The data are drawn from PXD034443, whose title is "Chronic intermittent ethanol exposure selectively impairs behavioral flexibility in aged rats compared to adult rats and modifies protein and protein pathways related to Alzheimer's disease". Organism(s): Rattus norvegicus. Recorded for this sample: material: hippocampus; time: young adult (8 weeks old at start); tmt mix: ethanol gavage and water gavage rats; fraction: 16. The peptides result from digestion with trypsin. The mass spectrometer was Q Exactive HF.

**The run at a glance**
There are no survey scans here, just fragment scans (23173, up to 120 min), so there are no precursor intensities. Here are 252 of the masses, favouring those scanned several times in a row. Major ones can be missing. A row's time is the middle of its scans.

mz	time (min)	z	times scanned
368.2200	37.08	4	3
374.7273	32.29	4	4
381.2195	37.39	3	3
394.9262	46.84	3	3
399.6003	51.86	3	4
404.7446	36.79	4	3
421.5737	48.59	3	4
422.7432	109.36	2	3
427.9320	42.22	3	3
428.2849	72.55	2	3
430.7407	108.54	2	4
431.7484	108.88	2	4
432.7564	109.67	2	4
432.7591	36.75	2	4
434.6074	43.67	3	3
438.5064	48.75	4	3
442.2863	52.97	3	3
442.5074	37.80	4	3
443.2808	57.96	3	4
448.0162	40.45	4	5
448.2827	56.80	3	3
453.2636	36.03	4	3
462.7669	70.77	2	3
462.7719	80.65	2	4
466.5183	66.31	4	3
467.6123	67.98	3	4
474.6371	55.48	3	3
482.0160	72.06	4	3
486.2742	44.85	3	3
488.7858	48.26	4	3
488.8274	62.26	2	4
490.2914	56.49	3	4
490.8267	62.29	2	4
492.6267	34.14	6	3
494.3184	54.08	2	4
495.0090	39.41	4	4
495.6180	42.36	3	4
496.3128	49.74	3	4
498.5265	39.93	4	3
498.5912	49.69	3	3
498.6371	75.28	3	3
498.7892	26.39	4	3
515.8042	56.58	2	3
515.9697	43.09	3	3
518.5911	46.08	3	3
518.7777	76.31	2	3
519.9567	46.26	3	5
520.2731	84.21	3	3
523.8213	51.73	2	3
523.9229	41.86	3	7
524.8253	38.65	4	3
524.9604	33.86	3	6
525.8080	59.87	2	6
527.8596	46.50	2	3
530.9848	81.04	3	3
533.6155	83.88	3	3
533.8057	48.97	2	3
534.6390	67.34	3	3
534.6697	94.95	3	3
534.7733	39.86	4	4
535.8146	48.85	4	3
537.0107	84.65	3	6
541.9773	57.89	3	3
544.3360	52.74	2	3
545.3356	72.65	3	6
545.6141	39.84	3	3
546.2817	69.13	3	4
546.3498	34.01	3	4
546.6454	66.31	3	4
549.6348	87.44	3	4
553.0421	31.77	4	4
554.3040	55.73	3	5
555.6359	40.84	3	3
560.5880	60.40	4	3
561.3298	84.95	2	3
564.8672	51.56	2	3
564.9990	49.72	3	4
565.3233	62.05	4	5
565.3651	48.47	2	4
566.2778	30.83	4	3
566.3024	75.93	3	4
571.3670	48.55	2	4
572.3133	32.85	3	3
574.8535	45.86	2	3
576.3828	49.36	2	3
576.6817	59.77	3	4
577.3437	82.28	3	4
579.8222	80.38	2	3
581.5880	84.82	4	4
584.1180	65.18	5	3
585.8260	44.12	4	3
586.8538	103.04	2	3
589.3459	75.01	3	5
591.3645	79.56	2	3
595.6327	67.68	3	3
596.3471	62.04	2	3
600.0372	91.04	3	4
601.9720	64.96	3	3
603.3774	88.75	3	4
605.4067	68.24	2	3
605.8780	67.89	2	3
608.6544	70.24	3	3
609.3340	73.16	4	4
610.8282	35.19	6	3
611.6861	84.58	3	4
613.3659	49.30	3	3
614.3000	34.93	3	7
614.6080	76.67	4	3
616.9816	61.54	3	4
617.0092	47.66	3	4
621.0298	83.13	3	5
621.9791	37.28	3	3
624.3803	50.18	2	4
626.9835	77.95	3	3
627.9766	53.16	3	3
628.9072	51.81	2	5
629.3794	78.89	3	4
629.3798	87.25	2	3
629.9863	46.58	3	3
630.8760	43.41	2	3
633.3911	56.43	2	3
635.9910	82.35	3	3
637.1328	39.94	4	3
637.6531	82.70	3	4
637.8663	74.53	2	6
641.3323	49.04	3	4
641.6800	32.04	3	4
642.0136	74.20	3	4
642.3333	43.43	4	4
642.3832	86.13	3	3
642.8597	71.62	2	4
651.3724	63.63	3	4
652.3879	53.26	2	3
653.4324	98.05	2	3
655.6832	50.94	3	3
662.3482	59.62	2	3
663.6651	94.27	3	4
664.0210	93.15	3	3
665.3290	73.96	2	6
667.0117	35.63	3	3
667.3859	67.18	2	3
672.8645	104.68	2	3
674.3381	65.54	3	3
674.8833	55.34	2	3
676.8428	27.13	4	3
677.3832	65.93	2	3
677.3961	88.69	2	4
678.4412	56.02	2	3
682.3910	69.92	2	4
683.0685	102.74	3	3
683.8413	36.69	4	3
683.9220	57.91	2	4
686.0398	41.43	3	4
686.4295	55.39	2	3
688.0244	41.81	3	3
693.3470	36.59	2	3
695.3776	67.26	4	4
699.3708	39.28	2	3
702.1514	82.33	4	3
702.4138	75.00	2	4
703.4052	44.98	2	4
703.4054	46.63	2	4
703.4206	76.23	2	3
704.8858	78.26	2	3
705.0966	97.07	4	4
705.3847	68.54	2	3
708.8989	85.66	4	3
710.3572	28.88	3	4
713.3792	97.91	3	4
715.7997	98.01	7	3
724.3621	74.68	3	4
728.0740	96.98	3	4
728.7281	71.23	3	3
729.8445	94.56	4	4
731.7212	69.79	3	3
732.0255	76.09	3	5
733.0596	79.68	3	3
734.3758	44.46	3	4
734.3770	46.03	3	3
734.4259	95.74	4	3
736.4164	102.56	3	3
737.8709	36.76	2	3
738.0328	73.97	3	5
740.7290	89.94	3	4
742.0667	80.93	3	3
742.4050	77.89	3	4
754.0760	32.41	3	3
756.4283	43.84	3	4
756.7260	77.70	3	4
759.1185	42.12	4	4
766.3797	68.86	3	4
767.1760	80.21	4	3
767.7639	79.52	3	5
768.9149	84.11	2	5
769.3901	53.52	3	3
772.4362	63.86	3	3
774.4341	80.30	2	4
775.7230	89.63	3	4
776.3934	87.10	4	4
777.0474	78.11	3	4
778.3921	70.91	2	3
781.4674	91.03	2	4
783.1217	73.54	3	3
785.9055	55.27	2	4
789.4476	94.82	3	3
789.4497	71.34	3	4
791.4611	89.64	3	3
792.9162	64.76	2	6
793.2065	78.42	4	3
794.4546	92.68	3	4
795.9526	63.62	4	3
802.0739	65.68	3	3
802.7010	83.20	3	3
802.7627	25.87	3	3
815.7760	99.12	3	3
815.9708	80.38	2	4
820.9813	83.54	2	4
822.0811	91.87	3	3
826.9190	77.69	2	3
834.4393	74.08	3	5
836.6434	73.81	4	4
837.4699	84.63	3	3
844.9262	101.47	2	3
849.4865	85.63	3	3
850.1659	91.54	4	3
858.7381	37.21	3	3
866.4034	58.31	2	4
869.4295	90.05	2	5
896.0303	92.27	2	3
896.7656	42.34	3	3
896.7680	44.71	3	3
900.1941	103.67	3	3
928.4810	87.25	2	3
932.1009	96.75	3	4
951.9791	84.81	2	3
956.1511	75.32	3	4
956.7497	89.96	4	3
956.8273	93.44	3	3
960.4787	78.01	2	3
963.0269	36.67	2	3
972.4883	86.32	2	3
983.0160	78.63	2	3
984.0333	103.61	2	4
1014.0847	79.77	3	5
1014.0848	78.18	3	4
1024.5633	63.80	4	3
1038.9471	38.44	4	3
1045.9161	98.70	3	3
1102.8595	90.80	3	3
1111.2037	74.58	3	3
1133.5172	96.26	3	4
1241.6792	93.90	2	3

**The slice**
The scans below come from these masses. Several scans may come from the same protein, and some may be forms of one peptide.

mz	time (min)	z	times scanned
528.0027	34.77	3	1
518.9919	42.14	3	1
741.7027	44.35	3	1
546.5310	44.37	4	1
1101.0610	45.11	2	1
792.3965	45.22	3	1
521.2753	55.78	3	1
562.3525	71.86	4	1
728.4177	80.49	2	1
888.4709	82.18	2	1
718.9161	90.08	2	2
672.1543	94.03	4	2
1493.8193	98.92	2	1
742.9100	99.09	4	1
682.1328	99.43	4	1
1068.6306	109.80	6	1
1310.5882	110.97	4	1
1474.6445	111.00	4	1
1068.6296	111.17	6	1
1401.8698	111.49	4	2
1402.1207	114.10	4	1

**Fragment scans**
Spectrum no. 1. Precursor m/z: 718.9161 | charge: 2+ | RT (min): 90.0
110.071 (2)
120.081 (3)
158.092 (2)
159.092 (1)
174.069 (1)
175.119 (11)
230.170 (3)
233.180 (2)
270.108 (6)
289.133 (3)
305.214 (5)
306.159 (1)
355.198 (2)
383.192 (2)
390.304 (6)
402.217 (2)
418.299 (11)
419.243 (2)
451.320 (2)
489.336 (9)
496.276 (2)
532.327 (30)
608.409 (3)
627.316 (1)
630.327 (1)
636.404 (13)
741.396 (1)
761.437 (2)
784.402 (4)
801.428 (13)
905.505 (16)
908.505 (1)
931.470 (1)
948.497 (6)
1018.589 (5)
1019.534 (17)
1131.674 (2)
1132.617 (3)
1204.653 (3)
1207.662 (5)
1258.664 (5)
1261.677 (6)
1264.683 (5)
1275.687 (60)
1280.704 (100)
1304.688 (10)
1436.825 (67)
Best match: (tmtpro)-IAFPGDILMR
How sure: 99%
Source protein: Excitatory amino acid transporter 2 (Slc1a2, P31596)
Fragment annotation: precursor 1436.83, y4 532.33, y9 1019.53, b6 905.51, b3 636.40, y7 801.43, y1 175.12, b1 418.30, b2 489.34, y8 948.50, internal PGD 270.11, a1 390.30, cleaved tag 305.21, b7 1018.59, y7-NH3 784.40, Imm-F 120.08, y2-NH3 289.13, a3 608.41, internal PGDIL 496.28, internal PGDI 383.19, b8 1131.67, y3-NH3 402.22, y3 419.24, y1-NH3 158.09, y2 306.16, y8-NH3 931.47, internal PGDILM 627.32, y5-NH3 630.33

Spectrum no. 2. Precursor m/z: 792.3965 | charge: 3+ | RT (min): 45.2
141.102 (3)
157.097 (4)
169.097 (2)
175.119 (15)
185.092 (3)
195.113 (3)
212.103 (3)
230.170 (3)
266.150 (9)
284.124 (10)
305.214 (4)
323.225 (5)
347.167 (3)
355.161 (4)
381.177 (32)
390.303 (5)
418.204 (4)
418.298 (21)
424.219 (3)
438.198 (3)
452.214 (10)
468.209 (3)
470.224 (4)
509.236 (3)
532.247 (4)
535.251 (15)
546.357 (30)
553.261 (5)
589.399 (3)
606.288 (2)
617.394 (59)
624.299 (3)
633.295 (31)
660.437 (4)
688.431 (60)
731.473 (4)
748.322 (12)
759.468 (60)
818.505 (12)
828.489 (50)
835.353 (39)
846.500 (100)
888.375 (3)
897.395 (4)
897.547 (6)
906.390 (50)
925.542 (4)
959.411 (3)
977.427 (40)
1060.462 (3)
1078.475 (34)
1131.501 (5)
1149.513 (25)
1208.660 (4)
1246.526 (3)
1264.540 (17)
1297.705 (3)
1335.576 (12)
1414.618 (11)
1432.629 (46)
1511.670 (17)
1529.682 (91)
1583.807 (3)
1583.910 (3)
Best match: (tmtpro)-IQAAASPPAN(deam)ATAASDTNAGDR
How sure: 99%
Source protein: Glycogen synthase kinase-3 beta (Gsk3b, P18266)
Fragment annotation: b6 846.50, y16 1529.68, b4 688.43, b5 759.47, b3 617.39, b6-H2O 828.49, y9 906.39, y15 1432.63, y10 977.43, y8 835.35, y11 1078.48, internal PPAN(deam) 381.18, y6 633.30, b2 546.36, y12 1149.51, b1 418.30, y13 1264.54, y16-H2O 1511.67, y1 175.12, y14 1335.58, y7 748.32, a6 818.51, y15-H2O 1414.62, internal PPAN(deam)A 452.21, internal PAN(deam) 284.12, internal PPA 266.15, a1 390.30, y12-H2O 1131.50, internal PPAN(deam)AT 553.26, cleaved tag 305.21, b10-H2O 1208.66, internal PAN(deam)A 355.16, b7-H2O 925.54, internal SP-CO 157.10, a4 660.44, y4 418.20, a5 731.47, y5 532.25, y9-H2O 888.38, internal PP 195.11, y13-H2O 1246.53, y3 347.17, y11-H2O 1060.46, internal PA-CO 141.10, internal SP 185.09, a3 589.40, b11 1297.71, y10-H2O 959.41, internal PA 169.10

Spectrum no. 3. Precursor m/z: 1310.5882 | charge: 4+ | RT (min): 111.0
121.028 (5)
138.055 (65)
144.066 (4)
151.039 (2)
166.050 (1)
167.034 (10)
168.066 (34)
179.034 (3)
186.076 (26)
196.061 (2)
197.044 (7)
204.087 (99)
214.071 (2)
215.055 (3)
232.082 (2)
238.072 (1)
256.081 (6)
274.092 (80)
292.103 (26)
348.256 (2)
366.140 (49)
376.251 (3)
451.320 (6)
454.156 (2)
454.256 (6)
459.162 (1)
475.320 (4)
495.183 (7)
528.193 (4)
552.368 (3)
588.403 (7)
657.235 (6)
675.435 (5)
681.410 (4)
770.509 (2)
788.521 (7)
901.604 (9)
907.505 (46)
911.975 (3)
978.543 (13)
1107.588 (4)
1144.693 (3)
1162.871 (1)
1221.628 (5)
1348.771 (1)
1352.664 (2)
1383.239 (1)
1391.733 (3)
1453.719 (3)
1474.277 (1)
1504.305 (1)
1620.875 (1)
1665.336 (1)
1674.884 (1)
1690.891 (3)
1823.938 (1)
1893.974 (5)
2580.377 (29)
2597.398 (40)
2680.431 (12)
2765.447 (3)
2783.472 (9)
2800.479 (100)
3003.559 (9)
Best match: (tmtpro)-AVISLLNETMNEAPEETK(tmtpro) plus an N-glycan near 2642 Da; its composition is open
How sure: 90%
Source protein: Excitatory amino acid transporter 2 (Slc1a2, P31596)
Fragment annotation: Y1 2800.48, HexNAc 204.09, NeuAc-H2O 274.09, HexNAc fragment 138.06, HexHexNAc 366.14, y5 907.51, Y0 2597.40, HexNAc-2H2O 168.07, HexNAc-H2O 186.08, NeuAc 292.10, y6 978.54, b6 901.60, Y2 3003.56, b3 588.40, b5 788.52, y1 451.32, HexHexNAcNeuAc 657.24, y5^2+ 454.26, y8 1221.63, b4 675.44, Hex2HexNAc 528.19, y7 1107.59, y3 681.41, HexNAc fragment 144.07, b2 475.32, y10 1453.72, y2 552.37, b13 1690.89, b8 1144.69, b1 376.25, b5-H2O 770.51, a1 348.26, y9 1352.66

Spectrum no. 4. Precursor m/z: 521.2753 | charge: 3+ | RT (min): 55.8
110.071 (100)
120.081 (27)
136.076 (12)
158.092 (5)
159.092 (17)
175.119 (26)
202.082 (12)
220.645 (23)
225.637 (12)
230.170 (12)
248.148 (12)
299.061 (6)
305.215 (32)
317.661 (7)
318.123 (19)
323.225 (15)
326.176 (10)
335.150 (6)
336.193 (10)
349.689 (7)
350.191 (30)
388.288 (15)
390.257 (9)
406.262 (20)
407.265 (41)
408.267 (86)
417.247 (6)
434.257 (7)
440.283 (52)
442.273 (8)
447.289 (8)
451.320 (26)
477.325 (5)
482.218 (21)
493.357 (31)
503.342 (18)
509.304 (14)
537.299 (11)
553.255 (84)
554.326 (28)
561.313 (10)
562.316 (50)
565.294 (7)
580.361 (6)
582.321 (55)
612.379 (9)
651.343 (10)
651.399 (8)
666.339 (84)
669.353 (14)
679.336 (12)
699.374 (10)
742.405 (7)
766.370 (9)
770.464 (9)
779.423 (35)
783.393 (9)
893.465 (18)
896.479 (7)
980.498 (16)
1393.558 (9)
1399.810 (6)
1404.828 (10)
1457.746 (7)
Best match: (tmtpro)-NYSNLLAFC(cam)R
How sure: 99%
Source protein: Metaxin-2 (Mtx2, F7FAZ7)
Fragment annotation: y4 553.26, y5 666.34, b2 582.32, y6 779.42, cleaved tag 305.22, a2 554.33, Imm-F 120.08, y1 175.12, y3 482.22, y2-NH3 318.12, y7 893.47, y8 980.50, b3 669.35, Imm-Y 136.08, b3-H2O 651.34, b4-NH3 766.37, b4 783.39, b2-NH3 565.29, b5 896.48, y2 335.15, y1-NH3 158.09

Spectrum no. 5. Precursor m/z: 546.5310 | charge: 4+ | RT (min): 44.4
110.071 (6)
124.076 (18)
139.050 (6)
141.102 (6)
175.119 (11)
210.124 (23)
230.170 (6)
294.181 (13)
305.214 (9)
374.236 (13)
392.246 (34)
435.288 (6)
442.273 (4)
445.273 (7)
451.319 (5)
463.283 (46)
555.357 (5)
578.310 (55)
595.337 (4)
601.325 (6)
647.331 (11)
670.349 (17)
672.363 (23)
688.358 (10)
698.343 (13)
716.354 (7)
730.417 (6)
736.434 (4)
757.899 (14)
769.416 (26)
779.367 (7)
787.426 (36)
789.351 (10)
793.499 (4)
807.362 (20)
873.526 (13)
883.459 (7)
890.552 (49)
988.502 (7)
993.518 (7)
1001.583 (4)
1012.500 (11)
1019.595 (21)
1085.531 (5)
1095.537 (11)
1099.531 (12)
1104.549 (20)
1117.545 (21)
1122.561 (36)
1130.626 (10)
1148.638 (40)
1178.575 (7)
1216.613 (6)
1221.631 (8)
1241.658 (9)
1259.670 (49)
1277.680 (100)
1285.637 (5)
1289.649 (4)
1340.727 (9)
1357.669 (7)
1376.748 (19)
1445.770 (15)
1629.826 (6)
Best match: (tmtpro)-SADC(cam)S(-h2o)VEEEPWK(tmtpro)R
How sure: 85%
Source protein: Excitatory amino acid transporter 2 (Slc1a2, P31596)
Fragment annotation: y7 1277.68, b3 578.31, y4 890.55, y7-H2O 1259.67, b2 463.28, y6 1148.64, b1 392.25, y5 1019.60, b5 807.36, y8 1376.75, y9 1445.77, y4-NH3 873.53, y1 175.12, y6-H2O 1130.63, b5-H2O 789.35, cleaved tag 305.21, a5 779.37, b2-H2O 445.27, a2 435.29, y5-H2O 1001.58, y3 793.50

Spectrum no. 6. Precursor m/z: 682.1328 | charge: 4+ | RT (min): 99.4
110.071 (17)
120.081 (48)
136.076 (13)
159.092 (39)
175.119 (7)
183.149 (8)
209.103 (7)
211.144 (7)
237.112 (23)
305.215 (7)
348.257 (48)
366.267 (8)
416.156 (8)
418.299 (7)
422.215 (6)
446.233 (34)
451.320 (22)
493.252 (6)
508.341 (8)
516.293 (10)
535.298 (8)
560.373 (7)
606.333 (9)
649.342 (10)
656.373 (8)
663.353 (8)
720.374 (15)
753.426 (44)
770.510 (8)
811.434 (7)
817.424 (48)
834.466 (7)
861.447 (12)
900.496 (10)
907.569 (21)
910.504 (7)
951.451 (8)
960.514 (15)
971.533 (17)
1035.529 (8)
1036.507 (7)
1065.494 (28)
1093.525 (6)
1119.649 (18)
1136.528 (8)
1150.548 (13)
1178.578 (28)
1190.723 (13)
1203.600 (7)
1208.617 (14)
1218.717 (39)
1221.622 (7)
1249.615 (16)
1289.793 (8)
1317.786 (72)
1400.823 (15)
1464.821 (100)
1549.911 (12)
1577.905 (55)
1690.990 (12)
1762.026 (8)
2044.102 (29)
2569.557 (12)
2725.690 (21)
Best match: (tmtpro)-LAAPIHPDVVM(ox)LIAFPGDILM(ox)R
How sure: 99%
Source protein: Excitatory amino acid transporter 2 (Slc1a2, P31596)
Fragment annotation: b11 1464.82, b10 1317.79, b12 1577.91, y7 817.42, Imm-F 120.08, y7-CH4SO 753.43, b9 1218.72, b6 907.57, b8 1119.65, y9-CH4SO 971.53, Imm-H 110.07, y6 720.37, b11-CH4SO 1400.82, a9 1190.72, a12 1549.91, y15^2+ 861.45, b13 1690.99, y8-CH4SO 900.50, y5 663.35, b14 1762.03, y6-CH4SO 656.37, b5 770.51, y9 1035.53, a10 1289.79, internal PI-CO 183.15, internal PI 211.14, b1 418.30, y1 175.12, cleaved tag 305.22, b3 560.37

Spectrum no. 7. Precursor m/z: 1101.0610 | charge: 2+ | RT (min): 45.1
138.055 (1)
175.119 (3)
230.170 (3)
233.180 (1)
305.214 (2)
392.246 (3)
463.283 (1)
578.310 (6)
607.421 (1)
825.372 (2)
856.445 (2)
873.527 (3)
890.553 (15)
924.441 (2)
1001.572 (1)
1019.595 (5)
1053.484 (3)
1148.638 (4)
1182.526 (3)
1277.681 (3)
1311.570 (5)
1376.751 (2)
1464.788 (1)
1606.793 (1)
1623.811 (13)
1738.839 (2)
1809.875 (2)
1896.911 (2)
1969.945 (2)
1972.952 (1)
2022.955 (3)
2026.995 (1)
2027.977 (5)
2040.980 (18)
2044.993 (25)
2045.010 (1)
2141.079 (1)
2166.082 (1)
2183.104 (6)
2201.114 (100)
Against scan 5, the neutral mass is about 18.01 Da heavier. Recurring here: that scan's b2, b3, y1, y4, y5, y6, y7 and y8. Shifted by that mass: that scan's b5 to 825.37.
Best match: (tmtpro)-SADC(cam)SVEEEPWK(tmtpro)R
How sure: 99%
Source protein: Excitatory amino acid transporter 2 (Slc1a2, P31596)
Fragment annotation: precursor 2201.11, y4 890.55, y10 1623.81, b3 578.31, y5 1019.60, b9 1311.57, y6 1148.64, y7 1277.68, y1 175.12, b1 392.25, b8 1182.53, b7 1053.48, y4-NH3 873.53, y12 1809.88, cleaved tag 305.21, b5 825.37, y11 1738.84, y8 1376.75, b6 924.44, b12 2027.00, b2 463.28, y2 607.42, y10-NH3 1606.79

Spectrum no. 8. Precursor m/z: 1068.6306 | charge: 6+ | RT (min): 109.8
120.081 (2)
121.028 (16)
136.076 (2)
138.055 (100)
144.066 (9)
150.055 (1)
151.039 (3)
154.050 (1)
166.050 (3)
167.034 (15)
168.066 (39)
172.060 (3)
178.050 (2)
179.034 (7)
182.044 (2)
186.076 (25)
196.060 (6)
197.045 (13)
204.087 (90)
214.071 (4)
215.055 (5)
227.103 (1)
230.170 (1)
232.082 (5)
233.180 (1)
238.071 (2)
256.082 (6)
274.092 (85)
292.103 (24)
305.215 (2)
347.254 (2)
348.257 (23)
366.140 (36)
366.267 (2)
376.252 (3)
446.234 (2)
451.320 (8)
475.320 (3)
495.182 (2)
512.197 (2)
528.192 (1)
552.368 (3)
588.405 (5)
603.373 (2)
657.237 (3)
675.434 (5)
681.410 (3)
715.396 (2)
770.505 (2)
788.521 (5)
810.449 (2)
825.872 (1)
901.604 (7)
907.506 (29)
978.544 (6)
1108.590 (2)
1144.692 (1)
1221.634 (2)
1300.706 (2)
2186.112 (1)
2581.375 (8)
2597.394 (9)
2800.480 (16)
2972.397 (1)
Best match: (tmtpro)-AVISLLNETMNEAPEETK(tmtpro) with an N-glycan of about 3809 Da, composition not settled
How sure: 90%
Source protein: Excitatory amino acid transporter 2 (Slc1a2, P31596)
Fragment annotation: HexNAc fragment 138.06, HexNAc 204.09, NeuAc-H2O 274.09, HexNAc-2H2O 168.07, HexHexNAc 366.14, y5 907.51, HexNAc-H2O 186.08, NeuAc 292.10, a1 348.26, Y1 2800.48, Y0 2597.39, HexNAc fragment 144.07, y1 451.32, b6 901.60, y6 978.54, b3 588.41, b4 675.43, b5 788.52, y2 552.37, y3 681.41, b2 475.32, b1 376.25, HexHexNAcNeuAc 657.24, HexHexNAcFuc 512.20, cleaved tag 305.22, y4 810.45, y8 1221.63, b5-H2O 770.51, b8 1144.69, Hex2HexNAc 528.19, internal PE 227.10

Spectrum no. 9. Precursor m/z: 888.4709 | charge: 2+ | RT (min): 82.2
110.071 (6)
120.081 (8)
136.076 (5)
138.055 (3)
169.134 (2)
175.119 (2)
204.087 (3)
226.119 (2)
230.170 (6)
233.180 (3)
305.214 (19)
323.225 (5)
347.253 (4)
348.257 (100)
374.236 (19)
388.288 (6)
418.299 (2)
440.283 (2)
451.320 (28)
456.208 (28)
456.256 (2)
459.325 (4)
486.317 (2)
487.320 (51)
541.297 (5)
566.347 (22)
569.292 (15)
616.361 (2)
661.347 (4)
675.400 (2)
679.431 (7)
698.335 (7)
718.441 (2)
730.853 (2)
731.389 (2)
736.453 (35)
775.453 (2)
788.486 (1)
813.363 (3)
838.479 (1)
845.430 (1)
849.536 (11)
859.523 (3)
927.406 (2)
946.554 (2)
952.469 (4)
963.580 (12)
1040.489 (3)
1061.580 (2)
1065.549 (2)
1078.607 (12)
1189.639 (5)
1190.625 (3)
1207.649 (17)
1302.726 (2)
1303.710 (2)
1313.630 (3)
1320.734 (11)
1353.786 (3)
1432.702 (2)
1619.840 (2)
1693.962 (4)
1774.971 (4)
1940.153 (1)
Best match: (tmtpro)-C(triox)LEDNLGIDK(tmtpro)
How sure: 90%
Source protein: Excitatory amino acid transporter 2 (Slc1a2, P31596)
Fragment annotation: y4 736.45, b1 456.21, y1 451.32, y2 566.35, cleaved tag 305.21, y8 1207.65, b2 569.29, y7 1078.61, y6 963.58, y9 1320.73, y5 849.54, y3 679.43, b3 698.34, y8-H2O 1189.64, a2 541.30, b6 1040.49, y8-NH3 1190.63, b4 813.36, y9-NH3 1303.71, y6-NH3 946.55, b5 927.41, y7-NH3 1061.58, y4-H2O 718.44, y9-H2O 1302.73

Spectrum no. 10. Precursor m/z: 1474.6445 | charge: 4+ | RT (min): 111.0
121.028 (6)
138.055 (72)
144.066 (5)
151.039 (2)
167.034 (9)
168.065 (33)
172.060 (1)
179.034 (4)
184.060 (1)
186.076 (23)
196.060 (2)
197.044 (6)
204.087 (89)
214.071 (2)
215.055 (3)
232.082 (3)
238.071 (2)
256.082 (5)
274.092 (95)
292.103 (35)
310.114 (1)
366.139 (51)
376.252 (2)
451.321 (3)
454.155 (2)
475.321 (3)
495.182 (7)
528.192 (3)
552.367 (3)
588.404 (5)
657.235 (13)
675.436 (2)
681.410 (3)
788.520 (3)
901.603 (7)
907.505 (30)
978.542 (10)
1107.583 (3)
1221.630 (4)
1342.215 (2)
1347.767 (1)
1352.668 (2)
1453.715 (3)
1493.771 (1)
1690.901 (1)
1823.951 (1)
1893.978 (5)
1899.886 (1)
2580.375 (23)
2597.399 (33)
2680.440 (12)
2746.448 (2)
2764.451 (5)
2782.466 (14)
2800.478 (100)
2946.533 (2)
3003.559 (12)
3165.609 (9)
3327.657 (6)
Best match: (tmtpro)-AVISLLN(HexNAc5Hex6Fuc1NeuAc4)ETMNEAPEETK(tmtpro)
How sure: 90%
Source protein: Excitatory amino acid transporter 2 (Slc1a2, P31596)
Fragment annotation: Y1 2800.48, NeuAc-H2O 274.09, HexNAc 204.09, HexNAc fragment 138.06, HexHexNAc 366.14, NeuAc 292.10, HexNAc-2H2O 168.07, Y0 2597.40, y5 907.51, HexNAc-H2O 186.08, HexHexNAcNeuAc 657.24, Y2 3003.56, y6 978.54, Y3 3165.61, b6 901.60, Y4 3327.66, b3 588.40, HexNAc fragment 144.07, y8 1221.63, Hex2HexNAc 528.19, y3 681.41, b5 788.52, y1 451.32, y10 1453.72, y2 552.37, y7 1107.58, b2 475.32, b4 675.44, y9 1352.67, Y1+Fuc 2946.53, b1 376.25, b13 1690.90

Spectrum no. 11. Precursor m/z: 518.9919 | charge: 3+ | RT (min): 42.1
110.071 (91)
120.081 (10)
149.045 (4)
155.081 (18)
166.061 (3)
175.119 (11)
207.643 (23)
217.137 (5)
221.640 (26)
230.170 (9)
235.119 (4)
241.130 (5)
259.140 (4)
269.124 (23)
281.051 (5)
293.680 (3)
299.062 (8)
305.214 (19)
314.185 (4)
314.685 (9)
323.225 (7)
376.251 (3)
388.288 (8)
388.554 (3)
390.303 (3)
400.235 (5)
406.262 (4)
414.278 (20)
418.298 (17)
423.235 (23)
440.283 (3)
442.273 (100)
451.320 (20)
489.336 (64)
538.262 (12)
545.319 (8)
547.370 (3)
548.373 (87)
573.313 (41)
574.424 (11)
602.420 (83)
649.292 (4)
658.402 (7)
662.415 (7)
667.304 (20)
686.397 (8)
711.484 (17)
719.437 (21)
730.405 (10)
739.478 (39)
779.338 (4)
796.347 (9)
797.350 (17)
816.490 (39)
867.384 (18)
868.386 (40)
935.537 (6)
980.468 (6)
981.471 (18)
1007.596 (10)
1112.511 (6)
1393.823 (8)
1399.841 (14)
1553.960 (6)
Best match: (tmtpro)-LAIHPGNPK(tmtpro)
How sure: 99%
Source protein: Excitatory amino acid transporter 2 (Slc1a2, P31596)
Fragment annotation: Imm-H 110.07, y2 548.37, b3 602.42, b2 489.34, y5 816.49, b4 739.48, internal PGN 269.12, y4 719.44, y1 451.32, cleaved tag 305.21, internal PG 155.08, a4 711.48, b1 418.30, a3 574.42, b7 1007.60, y3 662.42, y5-NH3^2+ 400.24, internal HP 235.12, a1 390.30

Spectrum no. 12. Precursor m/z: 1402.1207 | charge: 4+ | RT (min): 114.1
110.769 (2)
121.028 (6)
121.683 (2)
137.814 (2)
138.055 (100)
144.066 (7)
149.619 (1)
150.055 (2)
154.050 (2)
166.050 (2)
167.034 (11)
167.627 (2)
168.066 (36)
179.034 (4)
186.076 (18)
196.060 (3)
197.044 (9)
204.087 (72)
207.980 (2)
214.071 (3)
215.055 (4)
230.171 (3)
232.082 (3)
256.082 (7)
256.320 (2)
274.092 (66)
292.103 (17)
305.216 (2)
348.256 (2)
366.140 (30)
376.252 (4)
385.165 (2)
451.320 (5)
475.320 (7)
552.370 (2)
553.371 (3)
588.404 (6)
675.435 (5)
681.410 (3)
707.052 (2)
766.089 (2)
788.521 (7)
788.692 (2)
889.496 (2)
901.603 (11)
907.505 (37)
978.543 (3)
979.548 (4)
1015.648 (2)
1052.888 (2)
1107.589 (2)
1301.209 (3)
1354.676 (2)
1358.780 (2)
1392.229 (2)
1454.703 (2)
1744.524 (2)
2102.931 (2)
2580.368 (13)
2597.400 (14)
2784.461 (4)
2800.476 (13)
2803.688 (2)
Best match: (tmtpro)-AVISLLNETMNEAPEETK(tmtpro) with an N-glycan of about 3008 Da, composition not settled
How sure: 90%
Source protein: Excitatory amino acid transporter 2 (Slc1a2, P31596)
Fragment annotation: HexNAc fragment 138.06, HexNAc 204.09, NeuAc-H2O 274.09, y5 907.51, HexNAc-2H2O 168.07, HexHexNAc 366.14, HexNAc-H2O 186.08, NeuAc 292.10, Y0 2597.40, Y1 2800.48, b6 901.60, b2 475.32, b5 788.52, HexNAc fragment 144.07, b3 588.40, y1 451.32, b4 675.44, b1 376.25, y6 iso1 979.55, y3 681.41, y6 978.54, y2 552.37, b7 1015.65, a1 348.26, y5-H2O 889.50, y7 1107.59, b10-H2O 1358.78, cleaved tag 305.22

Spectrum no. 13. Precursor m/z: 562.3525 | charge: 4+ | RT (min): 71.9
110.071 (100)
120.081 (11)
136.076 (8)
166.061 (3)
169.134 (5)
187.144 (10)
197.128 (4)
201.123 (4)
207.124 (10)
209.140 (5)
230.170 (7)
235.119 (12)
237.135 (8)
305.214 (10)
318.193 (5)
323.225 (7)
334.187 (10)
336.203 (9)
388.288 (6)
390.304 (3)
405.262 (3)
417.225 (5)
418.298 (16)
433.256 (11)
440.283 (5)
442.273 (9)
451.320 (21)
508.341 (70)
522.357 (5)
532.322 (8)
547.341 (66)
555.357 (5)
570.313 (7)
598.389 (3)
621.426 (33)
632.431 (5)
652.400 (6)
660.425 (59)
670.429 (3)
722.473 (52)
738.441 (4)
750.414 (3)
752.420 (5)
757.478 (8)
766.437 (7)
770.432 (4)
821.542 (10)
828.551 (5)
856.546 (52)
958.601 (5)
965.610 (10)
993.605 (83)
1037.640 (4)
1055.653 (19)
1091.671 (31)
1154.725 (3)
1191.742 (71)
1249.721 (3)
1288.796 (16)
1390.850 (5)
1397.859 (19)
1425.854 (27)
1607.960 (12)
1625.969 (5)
Best match: (tmtpro)-IEIPVHVVPHVTIGK(tmtpro)
How sure: 99%
Source protein: Lys-63-specific deubiquitinase BRCC36 (Brcc3, B2RYM5)
Fragment annotation: Imm-H 110.07, b6 993.61, b8 1191.74, y2 508.34, b2 547.34, b3 660.43, y4 722.47, b5 856.55, y3 621.43, b10 1425.85, y1 451.32, y7 1055.65, a10 1397.86, b9 1288.80, b1 418.30, b12-H2O 1607.96, internal PH 235.12, internal PVHV 433.26, a6 965.61, cleaved tag 305.21, y5 821.54, internal PH-CO 207.12, internal PVH 334.19, internal VHV 336.20, b4 757.48, internal PVHVV 532.32, internal VH 237.14, b12 1625.97, a5 828.55, a3 632.43, internal VH-CO 209.14, y10 1390.85, y6 958.60, internal PV-CO 169.13, internal VT 201.12, y7-H2O 1037.64, internal PV 197.13, a1 390.30, y8 1154.73

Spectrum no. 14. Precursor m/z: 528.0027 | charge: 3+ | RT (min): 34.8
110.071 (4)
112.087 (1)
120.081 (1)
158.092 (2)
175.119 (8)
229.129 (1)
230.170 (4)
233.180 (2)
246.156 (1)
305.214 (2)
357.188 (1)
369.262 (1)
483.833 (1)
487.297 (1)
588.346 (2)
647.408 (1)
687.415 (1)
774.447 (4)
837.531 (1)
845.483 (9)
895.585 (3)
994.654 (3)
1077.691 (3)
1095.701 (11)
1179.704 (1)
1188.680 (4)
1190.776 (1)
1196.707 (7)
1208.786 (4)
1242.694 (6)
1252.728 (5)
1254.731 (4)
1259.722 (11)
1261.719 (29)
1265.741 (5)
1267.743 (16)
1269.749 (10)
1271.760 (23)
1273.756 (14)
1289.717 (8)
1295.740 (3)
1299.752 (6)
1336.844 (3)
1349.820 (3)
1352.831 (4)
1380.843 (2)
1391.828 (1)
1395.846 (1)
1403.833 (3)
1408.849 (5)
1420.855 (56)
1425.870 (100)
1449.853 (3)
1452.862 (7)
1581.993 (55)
Best match: (tmtpro)-K(tmtpro)ASVTIQAR
How sure: 90%
Source protein: Coiled-coil domain containing 6 (Ccdc6, D4AEK9)
Fragment annotation: precursor 1581.99, b5 1095.70, y8 845.48, y1 175.12, b6 1208.79, y7 774.45, b7 1336.84, b3 895.59, b4 994.65, b5-H2O 1077.69, cleaved tag 305.21, y1-NH3 158.09, y5 588.35, b1^2+ 369.26, y6 687.42, b6-H2O 1190.78, y4 487.30, y2 246.16, y2-NH3 229.13, Imm-R-NH3 112.09, y3-NH3 357.19

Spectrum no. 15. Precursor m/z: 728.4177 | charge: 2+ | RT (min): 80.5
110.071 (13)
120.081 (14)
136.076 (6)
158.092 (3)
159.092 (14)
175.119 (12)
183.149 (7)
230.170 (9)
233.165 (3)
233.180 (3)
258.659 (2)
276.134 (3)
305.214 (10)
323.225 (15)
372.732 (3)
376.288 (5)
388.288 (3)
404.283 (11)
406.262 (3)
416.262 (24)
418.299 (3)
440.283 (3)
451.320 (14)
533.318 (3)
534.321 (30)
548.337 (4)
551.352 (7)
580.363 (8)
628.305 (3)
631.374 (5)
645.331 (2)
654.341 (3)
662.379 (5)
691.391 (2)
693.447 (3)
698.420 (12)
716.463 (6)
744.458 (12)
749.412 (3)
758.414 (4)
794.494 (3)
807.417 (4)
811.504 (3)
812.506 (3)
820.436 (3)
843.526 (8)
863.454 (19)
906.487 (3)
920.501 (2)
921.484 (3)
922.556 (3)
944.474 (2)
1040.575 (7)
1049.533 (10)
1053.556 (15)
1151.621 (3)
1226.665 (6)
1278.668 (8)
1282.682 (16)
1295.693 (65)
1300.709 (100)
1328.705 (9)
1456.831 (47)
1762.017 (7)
Best match: (tmtpro)-VFFINDQLR
How sure: 99%
Source protein: Pleckstrin homology domain containing A7 (Plekha7, A0A0G2K6Z8)
Fragment annotation: y3 416.26, Imm-F 120.08, b3 698.42, y1 175.12, b1 404.28, cleaved tag 305.21, b2 551.35, b6 1040.58, a1 376.29, y6 758.41, y1-NH3 158.09, y5-NH3 628.31, b4 811.50, y5 645.33

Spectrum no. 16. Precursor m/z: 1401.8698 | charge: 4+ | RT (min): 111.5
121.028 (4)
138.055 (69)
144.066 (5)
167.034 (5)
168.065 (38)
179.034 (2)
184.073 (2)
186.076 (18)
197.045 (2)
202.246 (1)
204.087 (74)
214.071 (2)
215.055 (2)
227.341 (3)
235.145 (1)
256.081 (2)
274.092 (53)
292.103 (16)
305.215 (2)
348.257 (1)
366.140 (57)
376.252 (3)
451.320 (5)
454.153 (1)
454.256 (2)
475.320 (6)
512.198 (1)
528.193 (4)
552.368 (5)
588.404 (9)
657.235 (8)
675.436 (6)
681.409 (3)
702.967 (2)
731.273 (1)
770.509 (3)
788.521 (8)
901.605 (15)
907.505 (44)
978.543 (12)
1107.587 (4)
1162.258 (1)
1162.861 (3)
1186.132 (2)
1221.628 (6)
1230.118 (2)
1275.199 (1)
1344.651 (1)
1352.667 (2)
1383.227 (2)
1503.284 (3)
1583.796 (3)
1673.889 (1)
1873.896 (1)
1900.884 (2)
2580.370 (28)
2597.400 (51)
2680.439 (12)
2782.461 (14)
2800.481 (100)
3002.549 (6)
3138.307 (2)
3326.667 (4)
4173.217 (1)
Best match: (tmtpro)-AVISLLN(HexNAc5Hex6Fuc1NeuAc3)ETMNEAPEETK(tmtpro)
How sure: 90%
Source protein: Excitatory amino acid transporter 2 (Slc1a2, P31596)
Fragment annotation: Y1 2800.48, HexNAc 204.09, HexNAc fragment 138.06, HexHexNAc 366.14, NeuAc-H2O 274.09, Y0 2597.40, y5 907.51, HexNAc-2H2O 168.07, HexNAc-H2O 186.08, NeuAc 292.10, b6 901.61, y6 978.54, b3 588.40, b5 788.52, HexHexNAcNeuAc 657.24, y8 1221.63, b4 675.44, b2 475.32, y2 552.37, y1 451.32, HexNAc fragment 144.07, y7 1107.59, Hex2HexNAc 528.19, b1 376.25, y3 681.41, b5-H2O 770.51, y9 1352.67, cleaved tag 305.22, y5^2+ 454.26, a1 348.26, b13-NH3 1673.89, HexHexNAcFuc 512.20

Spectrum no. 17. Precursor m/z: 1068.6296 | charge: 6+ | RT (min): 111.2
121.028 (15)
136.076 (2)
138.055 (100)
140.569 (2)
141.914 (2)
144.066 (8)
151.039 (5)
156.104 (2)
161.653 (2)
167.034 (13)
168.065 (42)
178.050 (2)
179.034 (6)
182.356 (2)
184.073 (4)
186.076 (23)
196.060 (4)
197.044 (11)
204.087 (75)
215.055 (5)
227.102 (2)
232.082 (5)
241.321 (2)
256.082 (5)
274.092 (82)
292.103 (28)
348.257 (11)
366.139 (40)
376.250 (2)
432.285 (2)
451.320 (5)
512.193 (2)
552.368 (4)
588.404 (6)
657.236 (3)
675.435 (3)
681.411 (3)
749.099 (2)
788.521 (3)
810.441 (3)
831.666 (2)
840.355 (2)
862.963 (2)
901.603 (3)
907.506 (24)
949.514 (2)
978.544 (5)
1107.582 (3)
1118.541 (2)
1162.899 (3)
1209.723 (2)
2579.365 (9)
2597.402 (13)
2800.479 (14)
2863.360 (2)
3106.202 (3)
Best match: (tmtpro)-AVISLLNETMNEAPEETK(tmtpro), glycosylated (about 3809 Da of glycan, composition uncertain)
How sure: 90%
Source protein: Excitatory amino acid transporter 2 (Slc1a2, P31596)
Fragment annotation: HexNAc fragment 138.06, NeuAc-H2O 274.09, HexNAc 204.09, HexNAc-2H2O 168.07, HexHexNAc 366.14, NeuAc 292.10, y5 907.51, HexNAc-H2O 186.08, Y1 2800.48, Y0 2597.40, a1 348.26, HexNAc fragment 144.07, b3 588.40, y1 451.32, y6 978.54, y2 552.37, HexHexNAcNeuAc 657.24, b6 901.60, y3 681.41, b4 675.44, b5 788.52, y7 1107.58, b1 376.25, HexHexNAcFuc 512.19, internal PE 227.10

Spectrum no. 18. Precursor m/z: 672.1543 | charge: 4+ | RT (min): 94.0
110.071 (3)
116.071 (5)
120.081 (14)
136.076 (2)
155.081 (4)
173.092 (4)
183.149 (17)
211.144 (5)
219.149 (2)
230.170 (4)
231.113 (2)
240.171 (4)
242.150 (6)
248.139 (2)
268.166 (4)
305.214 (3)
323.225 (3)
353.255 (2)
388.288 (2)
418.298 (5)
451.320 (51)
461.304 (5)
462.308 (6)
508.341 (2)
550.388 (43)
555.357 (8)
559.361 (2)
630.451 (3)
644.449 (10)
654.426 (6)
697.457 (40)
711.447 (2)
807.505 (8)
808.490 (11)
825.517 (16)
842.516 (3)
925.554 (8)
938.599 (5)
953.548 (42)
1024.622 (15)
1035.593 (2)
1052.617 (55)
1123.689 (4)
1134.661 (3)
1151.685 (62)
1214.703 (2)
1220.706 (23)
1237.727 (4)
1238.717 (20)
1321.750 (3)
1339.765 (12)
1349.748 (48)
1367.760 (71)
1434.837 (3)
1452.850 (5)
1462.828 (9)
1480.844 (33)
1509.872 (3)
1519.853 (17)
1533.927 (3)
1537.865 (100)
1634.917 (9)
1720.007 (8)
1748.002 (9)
Best match: (tmtpro)-IHVGNQVVSELGPIIQFVK(tmtpro)
How sure: 99%
Source protein: Metaxin-2 (Mtx2, F7FAZ7)
Fragment annotation: b12 1537.87, b10 1367.76, b8 1151.69, b7 1052.62, y1 451.32, b10-H2O 1349.75, y2 550.39, b6 953.55, y3 697.46, b11 1480.84, b9-H2O 1220.71, b9 1238.72, b12-H2O 1519.85, internal PI-CO 183.15, y4 825.52, a7 1024.62, Imm-F 120.08, a10 1339.77, y4-NH3 808.49, b11-H2O 1462.83, b14 1748.00, b13 1634.92, b2 555.36, a14 1720.01, y4-H2O 807.51, a6 925.55, b3 654.43, internal IQ 242.15, y5 938.60, internal PI 211.14, b1 418.30, a11 1452.85, a8 1123.69, internal GP 155.08, internal LGP 268.17, cleaved tag 305.21, y18^2+ 1134.66, Imm-H 110.07, a12 1509.87, b4 711.45, b7-NH3 1035.59

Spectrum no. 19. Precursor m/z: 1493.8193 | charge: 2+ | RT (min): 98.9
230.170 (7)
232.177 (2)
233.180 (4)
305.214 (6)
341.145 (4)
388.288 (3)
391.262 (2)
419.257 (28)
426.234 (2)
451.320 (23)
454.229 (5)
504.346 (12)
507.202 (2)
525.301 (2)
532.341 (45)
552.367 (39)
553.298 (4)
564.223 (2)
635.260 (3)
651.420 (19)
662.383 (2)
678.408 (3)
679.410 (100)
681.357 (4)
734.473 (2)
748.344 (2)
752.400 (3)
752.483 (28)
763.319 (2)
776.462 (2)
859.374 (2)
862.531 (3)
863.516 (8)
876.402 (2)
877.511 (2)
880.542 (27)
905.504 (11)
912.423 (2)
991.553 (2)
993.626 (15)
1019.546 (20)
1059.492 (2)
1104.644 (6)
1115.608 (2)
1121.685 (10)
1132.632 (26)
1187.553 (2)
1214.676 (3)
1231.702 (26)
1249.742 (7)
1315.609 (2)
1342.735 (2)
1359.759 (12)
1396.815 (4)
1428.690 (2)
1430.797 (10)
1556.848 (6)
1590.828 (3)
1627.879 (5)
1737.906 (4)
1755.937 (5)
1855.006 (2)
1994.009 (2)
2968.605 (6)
Best match: (tmtpro)-NLFPENLVQAC(cam)FQQIQTVTK(tmtpro)
How sure: 99%
Source protein: Excitatory amino acid transporter 2 (Slc1a2, P31596)
Fragment annotation: b3 679.41, b2 532.34, y2 552.37, y4 752.48, b1 419.26, y5 880.54, b7 1132.63, b8 1231.70, y1 451.32, b6 1019.55, a3 651.42, y6 993.63, a2 504.35, b9 1359.76, b5 905.50, y7 1121.69, b10 1430.80, y5-NH3 863.52, y8 1249.74, cleaved tag 305.21, a7 1104.64, y10 1556.85, y11 1627.88, internal PENL 454.23, y12 1755.94, y9 1396.82, internal PEN 341.15, internal PENLV 553.30, b12 1737.91, internal PENLVQ 681.36, b8-NH3 1214.68, y5-H2O 862.53, b11 1590.83, b3-NH3 662.38, b9-NH3 1342.74, a1 391.26, b4 776.46, a5 877.51, b14 1994.01, a6 991.55, internal C(cam)FQQ 564.22, b7-NH3 1115.61, internal QAC(cam)F 507.20, y13 1855.01, y4-H2O 734.47

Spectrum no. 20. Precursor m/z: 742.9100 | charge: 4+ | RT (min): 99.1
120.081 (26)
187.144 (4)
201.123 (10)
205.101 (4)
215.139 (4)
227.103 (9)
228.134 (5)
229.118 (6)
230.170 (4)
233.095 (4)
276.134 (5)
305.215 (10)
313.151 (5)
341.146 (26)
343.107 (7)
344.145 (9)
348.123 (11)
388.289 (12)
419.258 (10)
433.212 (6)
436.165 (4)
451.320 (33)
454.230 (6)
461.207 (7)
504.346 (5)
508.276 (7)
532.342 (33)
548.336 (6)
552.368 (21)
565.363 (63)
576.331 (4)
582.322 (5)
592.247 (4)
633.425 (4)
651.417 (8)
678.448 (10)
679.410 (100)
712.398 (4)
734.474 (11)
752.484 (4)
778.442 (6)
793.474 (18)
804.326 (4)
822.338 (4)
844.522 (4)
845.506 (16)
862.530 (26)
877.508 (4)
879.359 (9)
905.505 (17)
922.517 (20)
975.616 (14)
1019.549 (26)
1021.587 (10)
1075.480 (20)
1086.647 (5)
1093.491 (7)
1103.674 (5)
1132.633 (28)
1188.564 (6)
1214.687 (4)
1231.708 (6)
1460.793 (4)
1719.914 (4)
Best match: not identified

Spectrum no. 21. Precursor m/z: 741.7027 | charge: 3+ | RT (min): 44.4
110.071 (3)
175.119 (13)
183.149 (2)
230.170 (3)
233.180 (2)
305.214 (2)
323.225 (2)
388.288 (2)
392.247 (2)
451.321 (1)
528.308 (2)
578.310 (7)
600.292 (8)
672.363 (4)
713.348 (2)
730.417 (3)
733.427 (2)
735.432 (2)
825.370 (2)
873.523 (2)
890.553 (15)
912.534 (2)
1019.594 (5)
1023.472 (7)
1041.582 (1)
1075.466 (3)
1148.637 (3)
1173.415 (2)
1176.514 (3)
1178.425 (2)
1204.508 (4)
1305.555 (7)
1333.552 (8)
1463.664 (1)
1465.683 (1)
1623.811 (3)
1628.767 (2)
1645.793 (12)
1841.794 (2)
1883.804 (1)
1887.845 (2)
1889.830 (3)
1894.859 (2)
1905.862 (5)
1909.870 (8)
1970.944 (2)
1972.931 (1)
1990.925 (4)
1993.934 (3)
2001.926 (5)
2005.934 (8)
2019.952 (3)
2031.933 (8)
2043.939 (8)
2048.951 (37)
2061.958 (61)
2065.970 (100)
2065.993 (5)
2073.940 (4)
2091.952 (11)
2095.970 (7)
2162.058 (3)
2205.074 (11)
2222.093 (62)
Compared with scan 7, this peptide measures about 21.98 Da heavier. Recurring here: scan 7's b1, b3, b5, y1, y4, y5 and y6. Moved by the same mass: that scan's b7 to 1075.47, b8 to 1204.51, b9 to 1333.55, y10 to 1645.79.
Best match: (tmtpro)-SADC(cam)SVEEEPWK(tmtpro)R with a sodium ion in place of a proton (+21.982 Da); the site is not settled
How sure: 90%
Source protein: Excitatory amino acid transporter 2 (Slc1a2, P31596)
Fragment annotation: y4 890.55, y1 175.12, y10 1645.79, b9 1333.55, b3 578.31, a9 1305.56, y5 1019.59, b8 1204.51, b7 1075.47, a8 1176.51, y6 1148.64, cleaved tag 305.21, y10-NH3 1628.77, b1 392.25, y4-NH3 873.52, b5 825.37

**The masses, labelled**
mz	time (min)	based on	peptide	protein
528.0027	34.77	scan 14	(tmtpro)-K(tmtpro)ASVTIQAR	Ccdc6
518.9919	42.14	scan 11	(tmtpro)-LAIHPGNPK(tmtpro)	Slc1a2
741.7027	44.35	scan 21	(tmtpro)-SADC(cam)SVEEEPWK(tmtpro)R, carrying a sodium ion in place of a proton (+21.982 Da) at an undetermined site	Slc1a2
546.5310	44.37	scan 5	(tmtpro)-SADC(cam)S(-h2o)VEEEPWK(tmtpro)R	Slc1a2
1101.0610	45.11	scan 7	(tmtpro)-SADC(cam)SVEEEPWK(tmtpro)R	Slc1a2
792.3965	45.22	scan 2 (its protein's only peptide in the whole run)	(tmtpro)-IQAAASPPAN(deam)ATAASDTNAGDR	Gsk3b (rests on one peptide)
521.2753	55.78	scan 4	(tmtpro)-NYSNLLAFC(cam)R	Mtx2
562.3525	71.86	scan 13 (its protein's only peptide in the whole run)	(tmtpro)-IEIPVHVVPHVTIGK(tmtpro)	Brcc3 (rests on one peptide)
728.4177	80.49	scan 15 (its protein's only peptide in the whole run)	(tmtpro)-VFFINDQLR	Plekha7 (rests on one peptide)
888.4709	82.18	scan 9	(tmtpro)-C(triox)LEDNLGIDK(tmtpro)	Slc1a2
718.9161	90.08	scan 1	(tmtpro)-IAFPGDILMR	Slc1a2
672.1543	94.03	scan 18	(tmtpro)-IHVGNQVVSELGPIIQFVK(tmtpro)	Mtx2
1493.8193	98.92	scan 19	(tmtpro)-NLFPENLVQAC(cam)FQQIQTVTK(tmtpro)	Slc1a2
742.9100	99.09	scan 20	no label	-
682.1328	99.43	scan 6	(tmtpro)-LAAPIHPDVVM(ox)LIAFPGDILM(ox)R	Slc1a2
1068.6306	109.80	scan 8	(tmtpro)-AVISLLNETMNEAPEETK(tmtpro) with an N-glycan of about 3809 Da, composition not settled	Slc1a2
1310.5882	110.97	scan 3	(tmtpro)-AVISLLNETMNEAPEETK(tmtpro) plus an N-glycan near 2642 Da; its composition is open	Slc1a2
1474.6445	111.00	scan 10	(tmtpro)-AVISLLN(HexNAc5Hex6Fuc1NeuAc4)ETMNEAPEETK(tmtpro)	Slc1a2
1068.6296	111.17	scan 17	(tmtpro)-AVISLLNETMNEAPEETK(tmtpro) plus an N-glycan near 3809 Da; its composition is open	Slc1a2
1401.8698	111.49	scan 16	(tmtpro)-AVISLLN(HexNAc5Hex6Fuc1NeuAc3)ETMNEAPEETK(tmtpro)	Slc1a2
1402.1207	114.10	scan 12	(tmtpro)-AVISLLNETMNEAPEETK(tmtpro) carrying about 3008 Da of N-glycan of unsettled composition	Slc1a2

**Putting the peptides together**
- Scans 1, 3, 5, 6, 7, 8, 9, 10, 11, 12, 16, 17, 19 and 21: 7 peptides of Excitatory amino acid transporter 2 (Slc1a2, P31596). These scans cover residues 66-87, 140-148, 174-193, 209-226, 373-382 and 559-571 of its 573 residues.
- Scans 4 and 18: 2 peptides of Metaxin-2 (Mtx2, F7FAZ7). These scans cover residues 75-93 and 238-247 of its 263 residues.